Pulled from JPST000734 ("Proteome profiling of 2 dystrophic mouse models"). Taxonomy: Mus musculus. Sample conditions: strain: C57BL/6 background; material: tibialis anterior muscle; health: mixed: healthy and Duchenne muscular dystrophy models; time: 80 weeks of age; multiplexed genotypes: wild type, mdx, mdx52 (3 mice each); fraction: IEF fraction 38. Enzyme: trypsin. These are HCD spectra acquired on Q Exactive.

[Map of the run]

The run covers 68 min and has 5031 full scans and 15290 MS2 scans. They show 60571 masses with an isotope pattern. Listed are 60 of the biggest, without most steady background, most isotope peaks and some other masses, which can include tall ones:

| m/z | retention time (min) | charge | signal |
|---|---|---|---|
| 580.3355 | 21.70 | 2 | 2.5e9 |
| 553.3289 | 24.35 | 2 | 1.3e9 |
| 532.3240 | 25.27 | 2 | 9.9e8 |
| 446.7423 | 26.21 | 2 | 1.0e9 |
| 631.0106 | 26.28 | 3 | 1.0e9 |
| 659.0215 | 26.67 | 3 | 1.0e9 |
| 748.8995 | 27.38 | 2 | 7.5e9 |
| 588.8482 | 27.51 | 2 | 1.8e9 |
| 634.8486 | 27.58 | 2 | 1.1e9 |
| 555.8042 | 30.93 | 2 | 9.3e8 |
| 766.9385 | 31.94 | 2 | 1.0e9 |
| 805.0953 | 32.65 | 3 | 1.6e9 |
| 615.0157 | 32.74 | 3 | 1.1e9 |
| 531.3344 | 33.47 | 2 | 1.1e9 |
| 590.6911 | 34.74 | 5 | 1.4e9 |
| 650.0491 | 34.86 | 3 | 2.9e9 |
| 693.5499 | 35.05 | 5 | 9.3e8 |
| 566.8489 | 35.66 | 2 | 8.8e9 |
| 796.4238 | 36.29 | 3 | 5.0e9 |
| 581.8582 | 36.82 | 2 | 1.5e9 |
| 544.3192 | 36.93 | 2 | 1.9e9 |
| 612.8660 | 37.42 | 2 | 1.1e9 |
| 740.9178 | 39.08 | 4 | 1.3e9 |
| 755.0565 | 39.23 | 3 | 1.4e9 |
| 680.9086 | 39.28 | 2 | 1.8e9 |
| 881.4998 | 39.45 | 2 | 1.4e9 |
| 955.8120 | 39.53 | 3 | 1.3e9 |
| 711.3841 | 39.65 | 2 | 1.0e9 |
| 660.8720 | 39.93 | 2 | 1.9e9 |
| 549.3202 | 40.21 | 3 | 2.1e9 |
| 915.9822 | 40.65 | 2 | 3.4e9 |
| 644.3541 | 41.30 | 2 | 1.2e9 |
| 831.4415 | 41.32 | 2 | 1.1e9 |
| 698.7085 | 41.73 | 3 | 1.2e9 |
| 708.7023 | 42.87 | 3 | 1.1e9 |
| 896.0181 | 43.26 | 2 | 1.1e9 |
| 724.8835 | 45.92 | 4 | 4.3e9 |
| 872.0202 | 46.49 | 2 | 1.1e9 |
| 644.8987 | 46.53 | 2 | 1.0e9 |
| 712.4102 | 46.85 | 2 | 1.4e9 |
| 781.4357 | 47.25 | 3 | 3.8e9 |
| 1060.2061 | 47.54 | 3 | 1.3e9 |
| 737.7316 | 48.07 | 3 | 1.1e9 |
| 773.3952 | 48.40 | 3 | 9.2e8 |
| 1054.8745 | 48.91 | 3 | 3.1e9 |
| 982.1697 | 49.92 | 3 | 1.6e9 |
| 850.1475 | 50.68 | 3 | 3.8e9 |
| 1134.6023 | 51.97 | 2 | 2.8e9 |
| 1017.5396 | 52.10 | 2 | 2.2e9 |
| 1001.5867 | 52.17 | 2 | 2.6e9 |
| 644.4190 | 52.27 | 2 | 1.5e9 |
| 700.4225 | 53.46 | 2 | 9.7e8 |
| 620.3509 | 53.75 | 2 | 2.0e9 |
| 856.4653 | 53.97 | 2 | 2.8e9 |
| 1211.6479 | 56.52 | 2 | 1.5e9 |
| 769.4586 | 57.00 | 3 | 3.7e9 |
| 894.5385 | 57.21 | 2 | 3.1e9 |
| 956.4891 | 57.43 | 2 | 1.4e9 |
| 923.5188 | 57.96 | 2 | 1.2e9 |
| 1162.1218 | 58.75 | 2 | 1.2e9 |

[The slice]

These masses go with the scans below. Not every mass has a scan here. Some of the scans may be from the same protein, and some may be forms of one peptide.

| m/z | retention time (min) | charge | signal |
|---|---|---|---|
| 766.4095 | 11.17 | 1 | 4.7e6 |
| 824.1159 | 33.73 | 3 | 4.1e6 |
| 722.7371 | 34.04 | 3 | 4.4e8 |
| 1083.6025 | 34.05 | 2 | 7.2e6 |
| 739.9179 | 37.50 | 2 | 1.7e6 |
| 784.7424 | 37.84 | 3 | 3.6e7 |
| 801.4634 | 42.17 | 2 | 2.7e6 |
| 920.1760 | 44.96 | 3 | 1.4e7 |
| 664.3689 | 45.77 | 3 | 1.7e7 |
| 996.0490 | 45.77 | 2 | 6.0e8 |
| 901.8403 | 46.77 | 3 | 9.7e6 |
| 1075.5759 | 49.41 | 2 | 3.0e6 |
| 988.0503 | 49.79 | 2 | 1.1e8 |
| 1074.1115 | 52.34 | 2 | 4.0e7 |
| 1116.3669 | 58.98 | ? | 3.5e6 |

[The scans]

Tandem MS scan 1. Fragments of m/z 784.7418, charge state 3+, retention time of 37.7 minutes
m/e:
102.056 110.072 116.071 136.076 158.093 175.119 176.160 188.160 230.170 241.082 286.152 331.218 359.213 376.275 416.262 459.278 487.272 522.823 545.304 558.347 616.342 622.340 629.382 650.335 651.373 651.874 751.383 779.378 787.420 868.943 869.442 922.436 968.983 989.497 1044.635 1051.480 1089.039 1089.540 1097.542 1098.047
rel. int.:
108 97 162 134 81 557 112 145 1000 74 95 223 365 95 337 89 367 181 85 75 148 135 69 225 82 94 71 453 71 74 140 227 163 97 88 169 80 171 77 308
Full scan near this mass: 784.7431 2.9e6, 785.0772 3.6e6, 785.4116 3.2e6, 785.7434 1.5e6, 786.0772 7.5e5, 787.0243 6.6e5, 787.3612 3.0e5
Proposed sequence: [TMT6plex]-EQYEE[Methyl]EQEAK[TMT6plex]AELQR
Probability: 0.90
Other candidates: none close
From: Myosin-4 (Myh4, Q5SX39) (or a close relative)
Interpreted peaks: 175.119 (y1 +R); 416.262 (y3 +LQ); 545.304 (y4 +E); 616.342 (y5 +A); 1044.635 (y7 +AK[TMT6plex]); 522.823 (y7++); 651.373 (y9++ +QE); 787.420 (y11++ +E[Methyl]E); 359.213 (b1 +[TMT6plex]-E); 487.272 (b2 +Q); 650.335 (b3 +Y); 779.378 (b4 +E); 922.436 (b5 +E[Methyl]); 1051.480 (b6 +E); 868.943 (b10++); 968.983 (b12++ +AE); 158.093 (y1-NH3); 286.152 (y2-NH3); 331.218 (a1); 459.278 (a2); 622.340 (a3); 751.383 (a4); 558.347 (EAK[TMT6plex] internal); 629.382 (EAK[TMT6plex]A internal); 102.056 (imm. E); 136.076 (imm. Y); 230.170 (cleaved tag); 651.874 (y9++ 13C); 869.442 (b10++ 13C)

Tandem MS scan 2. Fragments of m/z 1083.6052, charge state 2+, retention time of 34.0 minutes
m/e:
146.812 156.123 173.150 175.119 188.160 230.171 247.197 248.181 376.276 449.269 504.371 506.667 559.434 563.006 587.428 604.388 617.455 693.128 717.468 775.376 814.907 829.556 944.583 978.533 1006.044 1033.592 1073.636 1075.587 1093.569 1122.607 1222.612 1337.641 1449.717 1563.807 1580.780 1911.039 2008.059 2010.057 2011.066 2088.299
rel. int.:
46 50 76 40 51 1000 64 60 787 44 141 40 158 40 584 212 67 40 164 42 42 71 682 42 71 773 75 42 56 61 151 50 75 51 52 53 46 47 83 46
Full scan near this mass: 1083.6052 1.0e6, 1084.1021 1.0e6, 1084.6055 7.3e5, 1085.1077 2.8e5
Proposed sequence: [TMT6plex]-K[TMT6plex]LEDEC[Carbamidomethyl]SELK[Succinyl]K[TMT6plex]
Probability: 0.85
Other candidates: none close
From: Myosin-4 (Myh4, Q5SX39) (or a close relative)
Interpreted peaks: 376.276 (y1 +K[TMT6plex]); 604.388 (y2 +K[Succinyl]); 717.468 (y3 +L); 1093.569 (y6 +C[Carbamidomethyl]SE); 1222.612 (y7 +E); 1337.641 (y8 +D); 587.428 (b1 +[TMT6plex]-K[TMT6plex]); 829.556 (b3 +LE); 944.583 (b4 +D); 1073.636 (b5 +E); 1449.717 (b8 +C[Carbamidomethyl]SE); 1075.587 (y6-H2O); 559.434 (a1); 230.171 (cleaved tag)

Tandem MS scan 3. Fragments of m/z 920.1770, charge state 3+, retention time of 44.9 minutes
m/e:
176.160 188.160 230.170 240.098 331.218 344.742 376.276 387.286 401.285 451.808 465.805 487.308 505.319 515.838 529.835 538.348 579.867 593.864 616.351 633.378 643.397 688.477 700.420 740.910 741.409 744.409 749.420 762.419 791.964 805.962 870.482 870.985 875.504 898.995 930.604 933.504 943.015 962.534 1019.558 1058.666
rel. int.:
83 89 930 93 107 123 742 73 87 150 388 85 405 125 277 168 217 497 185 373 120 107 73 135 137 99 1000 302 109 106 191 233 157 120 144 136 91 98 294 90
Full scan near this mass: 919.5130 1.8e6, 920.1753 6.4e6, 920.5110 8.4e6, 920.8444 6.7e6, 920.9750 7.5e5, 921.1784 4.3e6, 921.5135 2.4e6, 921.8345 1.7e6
Proposed sequence: [TMT6plex]-TK[TMT6plex]LEQQVDD[Dehydrated]LEGSLEQEK[TMT6plex]
Probability: 0.45
Other candidates: [TMT6plex]-TK[TMT6plex]LEQQVD[Dehydrated]DLEGSLEQEK[TMT6plex] (prob. 0.45)
The doubt is over which residue is modified.
From: Myosin-4 (Myh4, Q5SX39) (or a close relative)
Interpreted peaks, assuming the first: 376.276 (y1 +K[TMT6plex]); 505.319 (y2 +E); 633.378 (y3 +Q); 762.419 (y4 +E); 875.504 (y5 +L); 962.534 (y6 +S); 1019.558 (y7 +G); 331.218 (b1 +[TMT6plex]-T); 688.477 (b2 +K[TMT6plex]); 344.742 (b2++); 401.285 (b3++ +L); 930.604 (b4 +E); 465.805 (b4++); 1058.666 (b5 +Q); 529.835 (b5++); 593.864 (b6++ +Q); 643.397 (b7++ +V); 749.420 (b9++ +DD[Dehydrated]); 805.962 (b10++ +L); 870.482 (b11++ +E); 898.995 (b12++ +G); 487.308 (y2-H2O); 616.351 (y3-NH3); 744.409 (y4-H2O); 740.910 (b9-NH3++); 933.504 (b13-H2O++); 230.170 (cleaved tag); 741.409 (b9-NH3++ 13C); 870.985 (b11++ 13C)

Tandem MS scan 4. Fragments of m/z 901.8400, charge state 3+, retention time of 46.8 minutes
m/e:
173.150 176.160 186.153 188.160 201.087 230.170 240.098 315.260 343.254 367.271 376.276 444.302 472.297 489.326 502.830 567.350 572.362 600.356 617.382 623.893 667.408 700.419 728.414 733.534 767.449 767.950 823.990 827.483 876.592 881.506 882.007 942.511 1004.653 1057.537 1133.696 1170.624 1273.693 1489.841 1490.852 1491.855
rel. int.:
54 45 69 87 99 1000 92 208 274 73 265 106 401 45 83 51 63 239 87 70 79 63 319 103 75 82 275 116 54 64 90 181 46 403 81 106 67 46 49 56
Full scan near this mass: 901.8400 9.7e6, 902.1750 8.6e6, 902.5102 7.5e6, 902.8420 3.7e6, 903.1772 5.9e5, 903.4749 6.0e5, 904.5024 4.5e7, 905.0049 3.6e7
Proposed sequence: [TMT6plex]-LEQQVDDLE[Methyl]GSLEQE[Methyl]K[TMT6plex]K[TMT6plex]
Probability: 0.85
Other candidates: none close
From: Myosin-4 (Myh4, Q5SX39) (or a close relative)
Interpreted peaks: 376.276 (y1 +K[TMT6plex]); 733.534 (y2 +K[TMT6plex]); 367.271 (y2++); 876.592 (y3 +E[Methyl]); 1004.653 (y4 +Q); 502.830 (y4++); 1133.696 (y5 +E); 567.350 (y5++); 623.893 (y6++ +L); 667.408 (y7++ +S); 767.449 (y9++ +E[Methyl]G); 823.990 (y10++ +L); 881.506 (y11++ +D); 343.254 (b1 +[TMT6plex]-L); 472.297 (b2 +E); 600.356 (b3 +Q); 728.414 (b4 +Q); 827.483 (b5 +V); 942.511 (b6 +D); 1057.537 (b7 +D); 1170.624 (b8 +L); 315.260 (a1); 444.302 (a2); 572.362 (a3); 700.419 (a4); 201.087 (E[Methyl]G internal); 230.170 (cleaved tag); 767.950 (y9++ 13C); 882.007 (y11++ 13C)

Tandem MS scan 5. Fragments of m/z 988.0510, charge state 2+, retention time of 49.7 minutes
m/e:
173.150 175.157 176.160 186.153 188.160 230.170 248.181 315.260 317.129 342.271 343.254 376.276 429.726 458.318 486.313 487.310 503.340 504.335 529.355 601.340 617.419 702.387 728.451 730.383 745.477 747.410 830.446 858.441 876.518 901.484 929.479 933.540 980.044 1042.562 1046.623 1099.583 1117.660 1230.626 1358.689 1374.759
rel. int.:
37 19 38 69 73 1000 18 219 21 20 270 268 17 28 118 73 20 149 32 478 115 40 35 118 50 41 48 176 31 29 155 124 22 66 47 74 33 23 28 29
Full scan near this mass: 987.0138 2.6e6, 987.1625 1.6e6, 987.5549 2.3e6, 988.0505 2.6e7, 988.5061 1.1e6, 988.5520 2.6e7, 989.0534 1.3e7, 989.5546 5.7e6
Proposed sequence: [TMT6plex]-IE[Methyl]DEQALGMQLQK[TMT6plex]
Probability: 0.90
Other candidates: none close
From: Myosin-4 (Myh4, Q5SX39) (or a close relative)
Interpreted peaks: 376.276 (y1 +K[TMT6plex]); 504.335 (y2 +Q); 617.419 (y3 +L); 745.477 (y4 +Q); 876.518 (y5 +M); 933.540 (y6 +G); 1046.623 (y7 +L); 1117.660 (y8 +A); 1374.759 (y10 +EQ); 343.254 (b1 +[TMT6plex]-I); 486.313 (b2 +E[Methyl]); 601.340 (b3 +D); 730.383 (b4 +E); 858.441 (b5 +Q); 929.479 (b6 +A); 1042.562 (b7 +L); 1099.583 (b8 +G); 1230.626 (b9 +M); 1358.689 (b10 +Q); 487.310 (y2-NH3); 728.451 (y4-NH3); 315.260 (a1); 458.318 (a2); 702.387 (a4); 830.446 (a5); 901.484 (a6); 317.129 (GMQ internal); 230.170 (cleaved tag)

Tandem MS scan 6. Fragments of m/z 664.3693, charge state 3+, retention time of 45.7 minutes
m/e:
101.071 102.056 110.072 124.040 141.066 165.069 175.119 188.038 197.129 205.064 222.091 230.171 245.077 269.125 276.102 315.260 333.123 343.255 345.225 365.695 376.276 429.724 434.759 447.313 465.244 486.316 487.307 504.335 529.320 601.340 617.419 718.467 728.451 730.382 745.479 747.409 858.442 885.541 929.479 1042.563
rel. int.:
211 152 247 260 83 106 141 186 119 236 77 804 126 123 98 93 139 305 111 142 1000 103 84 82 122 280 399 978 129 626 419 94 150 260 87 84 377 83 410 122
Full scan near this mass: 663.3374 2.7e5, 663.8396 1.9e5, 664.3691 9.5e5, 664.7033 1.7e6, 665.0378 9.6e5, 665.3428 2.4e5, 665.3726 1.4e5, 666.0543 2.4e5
Against scan 5, the neutral mass is about 16.00 Da heavier. Recurring here: that scan's b4, b5, b6, b7, y1, y2, y3 and y4.
Proposed sequence: [TMT6plex]-IE[Methyl]DEQALGM[Oxidation]QLQK[TMT6plex]
Probability: 0.90
Other candidates: none close
From: Myosin-4 (Myh4, Q5SX39) (or a close relative)
Interpreted peaks: 376.276 (y1 +K[TMT6plex]); 504.335 (y2 +Q); 617.419 (y3 +L); 745.479 (y4 +Q); 343.255 (b1 +[TMT6plex]-I); 486.316 (b2 +E[Methyl]); 601.340 (b3 +D); 730.382 (b4 +E); 858.442 (b5 +Q); 929.479 (b6 +A); 1042.563 (b7 +L); 487.307 (y2-NH3); 728.451 (y4-NH3); 885.541 (y6-CH4SO); 315.260 (a1); 205.064 (GM[Oxidation] internal); 245.077 (DE internal); 276.102 (M[Oxidation]Q internal); 333.123 (GM[Oxidation]Q internal); 101.071 (imm. Q); 102.056 (imm. E); 230.171 (cleaved tag)

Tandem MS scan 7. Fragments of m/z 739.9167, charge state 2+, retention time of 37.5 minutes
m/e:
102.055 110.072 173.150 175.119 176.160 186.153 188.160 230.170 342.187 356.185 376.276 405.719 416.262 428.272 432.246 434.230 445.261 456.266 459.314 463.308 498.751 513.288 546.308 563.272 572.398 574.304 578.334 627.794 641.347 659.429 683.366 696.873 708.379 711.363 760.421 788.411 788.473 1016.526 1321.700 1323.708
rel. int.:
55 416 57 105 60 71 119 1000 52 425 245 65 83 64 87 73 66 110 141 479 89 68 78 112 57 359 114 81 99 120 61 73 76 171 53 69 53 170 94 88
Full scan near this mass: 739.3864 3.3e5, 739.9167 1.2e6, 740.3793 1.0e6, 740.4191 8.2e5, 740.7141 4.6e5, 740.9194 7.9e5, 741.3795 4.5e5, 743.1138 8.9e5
Proposed sequence: [TMT6plex]-PEGQFIDSK[TMT6plex]
Probability: 0.99
Other candidates: none close
From: Myosin-4 (Myh4, Q5SX39) (or a close relative)
Interpreted peaks: 376.276 (y1 +K[TMT6plex]); 463.308 (y2 +S); 578.334 (y3 +D); 456.266 (b2 +[TMT6plex]-PE); 513.288 (b3 +G); 641.347 (b4 +Q); 788.411 (b5 +F); 1016.526 (b7 +ID); 428.272 (a2); 760.421 (a5); 102.055 (imm. E); 230.170 (cleaved tag)

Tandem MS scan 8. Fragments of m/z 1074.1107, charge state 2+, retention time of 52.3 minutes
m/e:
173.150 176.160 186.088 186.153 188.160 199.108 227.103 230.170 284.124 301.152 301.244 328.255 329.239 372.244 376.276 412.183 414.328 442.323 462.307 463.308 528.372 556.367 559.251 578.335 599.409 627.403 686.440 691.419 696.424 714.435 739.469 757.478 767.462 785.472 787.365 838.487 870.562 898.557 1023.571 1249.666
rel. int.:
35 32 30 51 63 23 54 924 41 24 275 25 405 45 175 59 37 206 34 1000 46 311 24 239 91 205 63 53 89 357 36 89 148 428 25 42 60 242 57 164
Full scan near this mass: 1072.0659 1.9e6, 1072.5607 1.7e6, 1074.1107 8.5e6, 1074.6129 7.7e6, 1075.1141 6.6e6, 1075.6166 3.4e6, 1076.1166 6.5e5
Compared with scan 7, this peptide measures about 668.39 Da heavier. The peaks in common include that scan's y1, y2 and y3.
Proposed sequence: [TMT6plex]-VLNASAIPEGQFIDSK[TMT6plex]
Probability: 0.99
Other candidates: none close
From: Myosin-4 (Myh4, Q5SX39) (or a close relative)
Interpreted peaks: 376.276 (y1 +K[TMT6plex]); 463.308 (y2 +S); 578.335 (y3 +D); 691.419 (y4 +I); 838.487 (y5 +F); 1023.571 (y7 +GQ); 1249.666 (y9 +PE); 329.239 (b1 +[TMT6plex]-V); 442.323 (b2 +L); 556.367 (b3 +N); 627.403 (b4 +A); 714.435 (b5 +S); 785.472 (b6 +A); 898.557 (b7 +I); 696.424 (b5-H2O); 767.462 (b6-H2O); 301.244 (a1); 414.328 (a2); 528.372 (a3); 599.409 (a4); 686.440 (a5); 757.478 (a6); 870.562 (a7); 186.088 (NA internal); 199.108 (PE-CO internal); 227.103 (PE internal); 284.124 (PEG internal); 412.183 (PEGQ internal); 559.251 (PEGQF internal); 230.170 (cleaved tag)

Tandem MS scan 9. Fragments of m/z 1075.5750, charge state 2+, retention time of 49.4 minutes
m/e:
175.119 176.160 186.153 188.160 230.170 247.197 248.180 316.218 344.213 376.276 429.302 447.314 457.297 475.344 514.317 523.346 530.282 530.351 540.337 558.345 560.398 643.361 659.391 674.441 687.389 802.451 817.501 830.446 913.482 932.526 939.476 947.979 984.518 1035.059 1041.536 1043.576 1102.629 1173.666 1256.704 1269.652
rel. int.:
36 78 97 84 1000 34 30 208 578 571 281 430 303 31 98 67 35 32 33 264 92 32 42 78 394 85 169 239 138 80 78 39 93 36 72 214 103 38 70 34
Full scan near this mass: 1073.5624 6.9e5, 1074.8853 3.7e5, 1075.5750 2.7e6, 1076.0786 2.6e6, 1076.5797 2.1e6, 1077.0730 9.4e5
Proposed sequence: [TMT6plex]-NLTEE[Methyl]M[Oxidation]AGLDE[Methyl]NIAK[TMT6plex]
Probability: 0.90
Other candidates: none close
From: Myosin-4 (Myh4, Q5SX39) (or a close relative)
Interpreted peaks: 376.276 (y1 +K[TMT6plex]); 447.314 (y2 +A); 560.398 (y3 +I); 674.441 (y4 +N); 817.501 (y5 +E[Methyl]); 932.526 (y6 +D); 1102.629 (y8 +GL); 1173.666 (y9 +A); 344.213 (b1 +[TMT6plex]-N); 457.297 (b2 +L); 558.345 (b3 +T); 687.389 (b4 +E); 830.446 (b5 +E[Methyl]); 1256.704 (y10-CH4SO); 540.337 (b3-H2O); 913.482 (b6-CH4SO); 984.518 (b7-CH4SO); 1041.536 (b8-CH4SO); 1269.652 (b10-CH4SO); 316.218 (a1); 429.302 (a2); 530.351 (a3); 659.391 (a4); 802.451 (a5); 1043.576 (p-CH4SO++); 230.170 (cleaved tag)

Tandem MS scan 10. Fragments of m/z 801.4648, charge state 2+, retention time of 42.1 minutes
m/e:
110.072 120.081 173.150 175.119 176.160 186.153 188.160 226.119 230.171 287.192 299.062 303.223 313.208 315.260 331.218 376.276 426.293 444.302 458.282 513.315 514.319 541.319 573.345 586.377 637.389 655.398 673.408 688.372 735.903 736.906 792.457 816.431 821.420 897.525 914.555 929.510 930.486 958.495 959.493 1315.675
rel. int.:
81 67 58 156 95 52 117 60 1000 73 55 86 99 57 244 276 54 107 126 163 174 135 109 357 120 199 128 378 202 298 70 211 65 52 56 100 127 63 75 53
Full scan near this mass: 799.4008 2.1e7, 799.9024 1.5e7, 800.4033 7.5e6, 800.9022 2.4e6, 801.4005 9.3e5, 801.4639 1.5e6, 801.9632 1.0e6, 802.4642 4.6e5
Proposed sequence: [TMT6plex]-TLEDQLSE[Dehydrated]VK[TMT6plex]
Probability: 0.55
Other candidates: [TMT6plex]-TLEDQLS[Dehydrated]EVK[TMT6plex] (prob. 0.30)
The doubt is over which residue is modified.
From: Myosin-4 (Myh4, Q5SX39)
Interpreted peaks, assuming the first: 376.276 (y1 +K[TMT6plex]); 586.377 (y3 +E[Dehydrated]V); 673.408 (y4 +S); 914.555 (y6 +QL); 331.218 (b1 +[TMT6plex]-T); 444.302 (b2 +L); 573.345 (b3 +E); 688.372 (b4 +D); 816.431 (b5 +Q); 929.510 (b6 +L); 655.398 (y4-H2O); 897.525 (y6-NH3); 426.293 (b2-H2O); 303.223 (a1); 792.457 (p-H2O++); 230.171 (cleaved tag)

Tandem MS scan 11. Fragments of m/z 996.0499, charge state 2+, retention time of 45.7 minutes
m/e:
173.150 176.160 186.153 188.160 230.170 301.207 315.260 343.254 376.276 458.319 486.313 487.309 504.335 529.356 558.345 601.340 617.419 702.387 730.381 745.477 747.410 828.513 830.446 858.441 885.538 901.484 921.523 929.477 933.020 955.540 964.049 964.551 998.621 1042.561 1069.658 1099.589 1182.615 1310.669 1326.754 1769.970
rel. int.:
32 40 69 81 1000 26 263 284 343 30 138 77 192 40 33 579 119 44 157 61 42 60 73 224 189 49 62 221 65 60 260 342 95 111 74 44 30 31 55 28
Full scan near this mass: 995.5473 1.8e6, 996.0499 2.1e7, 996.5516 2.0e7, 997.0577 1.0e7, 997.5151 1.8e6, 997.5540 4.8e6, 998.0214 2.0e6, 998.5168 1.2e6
Same neutral mass as scan 6, at another charge and at about the same time. Shared peaks include that scan's b4, b5, b6, b7, y1, y2, y3 and y4.
Proposed sequence: [TMT6plex]-IE[Methyl]DEQALGM[Oxidation]QLQK[TMT6plex]
Probability: 0.90
Other candidates: none close
From: Myosin-4 (Myh4, Q5SX39) (or a close relative)
Interpreted peaks: 376.276 (y1 +K[TMT6plex]); 504.335 (y2 +Q); 617.419 (y3 +L); 745.477 (y4 +Q); 343.254 (b1 +[TMT6plex]-I); 486.313 (b2 +E[Methyl]); 601.340 (b3 +D); 730.381 (b4 +E); 858.441 (b5 +Q); 929.477 (b6 +A); 1042.561 (b7 +L); 1099.589 (b8 +G); 487.309 (y2-NH3); 828.513 (y5-CH4SO); 885.538 (y6-CH4SO); 998.621 (y7-CH4SO); 1069.658 (y8-CH4SO); 1326.754 (y10-CH4SO); 1182.615 (b9-CH4SO); 315.260 (a1); 458.319 (a2); 702.387 (a4); 830.446 (a5); 901.484 (a6); 964.049 (p-CH4SO++); 230.170 (cleaved tag); 964.551 (p-CH4SO++ 13C)

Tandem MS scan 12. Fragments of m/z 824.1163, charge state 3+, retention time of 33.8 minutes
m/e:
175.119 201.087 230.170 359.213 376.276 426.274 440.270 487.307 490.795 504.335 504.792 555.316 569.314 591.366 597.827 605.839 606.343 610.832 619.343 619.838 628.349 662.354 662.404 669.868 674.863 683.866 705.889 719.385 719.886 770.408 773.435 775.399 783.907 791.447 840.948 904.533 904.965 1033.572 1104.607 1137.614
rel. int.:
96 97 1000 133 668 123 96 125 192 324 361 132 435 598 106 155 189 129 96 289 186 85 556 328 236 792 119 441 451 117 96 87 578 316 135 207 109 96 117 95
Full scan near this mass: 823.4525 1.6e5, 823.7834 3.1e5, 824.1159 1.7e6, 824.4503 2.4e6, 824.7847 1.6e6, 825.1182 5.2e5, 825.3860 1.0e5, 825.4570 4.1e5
Proposed sequence: [TMT6plex]-Q[Deamidated]K[TMT6plex]YEETQAELEASQK[TMT6plex]
Probability: 0.99
Other candidates: none close
From: Myosin-4 (Myh4, Q5SX39)
Interpreted peaks: 376.276 (y1 +K[TMT6plex]); 504.335 (y2 +Q); 591.366 (y3 +S); 662.404 (y4 +A); 791.447 (y5 +E); 904.533 (y6 +L); 1033.572 (y7 +E); 1104.607 (y8 +A); 359.213 (b1 +[TMT6plex]-Q[Deamidated]); 440.270 (b3++ +K[TMT6plex]Y); 504.792 (b4++ +E); 1137.614 (b5 +E); 569.314 (b5++); 619.838 (b6++ +T); 683.866 (b7++ +Q); 719.385 (b8++ +A); 783.907 (b9++ +E); 904.965 (b11++ +LE); 487.307 (y2-NH3); 773.435 (y5-H2O); 610.832 (b6-H2O++); 674.863 (b7-H2O++); 775.399 (b9-NH3++); 201.087 (AE internal); 230.170 (cleaved tag); 719.886 (b8++ 13C)

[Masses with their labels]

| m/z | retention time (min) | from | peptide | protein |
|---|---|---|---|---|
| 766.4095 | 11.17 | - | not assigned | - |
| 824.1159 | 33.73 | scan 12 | [TMT6plex]-Q[Deamidated]K[TMT6plex]YEETQAELEASQK[TMT6plex] | Myh4 |
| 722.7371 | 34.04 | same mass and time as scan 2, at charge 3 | [TMT6plex]-K[TMT6plex]LEDEC[Carbamidomethyl]SELK[Succinyl]K[TMT6plex] | Myh4 (or a close relative) |
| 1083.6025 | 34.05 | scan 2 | [TMT6plex]-K[TMT6plex]LEDEC[Carbamidomethyl]SELK[Succinyl]K[TMT6plex] | Myh4 (or a close relative) |
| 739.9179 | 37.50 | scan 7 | [TMT6plex]-PEGQFIDSK[TMT6plex] | Myh4 (or a close relative) |
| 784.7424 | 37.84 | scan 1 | [TMT6plex]-EQYEE[Methyl]EQEAK[TMT6plex]AELQR | Myh4 (or a close relative) |
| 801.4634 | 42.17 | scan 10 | [TMT6plex]-TLEDQLSE[Dehydrated]VK[TMT6plex] (site uncertain) | Myh4 |
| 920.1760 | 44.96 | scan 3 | [TMT6plex]-TK[TMT6plex]LEQQVDD[Dehydrated]LEGSLEQEK[TMT6plex] (site uncertain) | Myh4 (or a close relative) |
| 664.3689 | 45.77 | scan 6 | [TMT6plex]-IE[Methyl]DEQALGM[Oxidation]QLQK[TMT6plex] | Myh4 (or a close relative) |
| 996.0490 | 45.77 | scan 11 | [TMT6plex]-IE[Methyl]DEQALGM[Oxidation]QLQK[TMT6plex] | Myh4 (or a close relative) |
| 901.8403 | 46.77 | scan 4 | [TMT6plex]-LEQQVDDLE[Methyl]GSLEQE[Methyl]K[TMT6plex]K[TMT6plex] | Myh4 (or a close relative) |
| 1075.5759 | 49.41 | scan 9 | [TMT6plex]-NLTEE[Methyl]M[Oxidation]AGLDE[Methyl]NIAK[TMT6plex] | Myh4 (or a close relative) |
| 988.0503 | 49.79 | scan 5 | [TMT6plex]-IE[Methyl]DEQALGMQLQK[TMT6plex] | Myh4 (or a close relative) |
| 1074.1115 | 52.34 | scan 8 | [TMT6plex]-VLNASAIPEGQFIDSK[TMT6plex] | Myh4 (or a close relative) |
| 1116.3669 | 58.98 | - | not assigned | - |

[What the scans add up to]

- Scans 1, 2, 3, 4, 5, 6, 7, 8, 9, 10, 11 and 12: 10 peptides of Myosin-4 (Myh4, Q5SX39). These scans cover residues 728-743, 946-956, 981-995, 1029-1047, 1098-1110, 1255-1264, 1349-1363 and 1462-1476 of its 1939 residues. 8 of the peptides could also come from a close relative.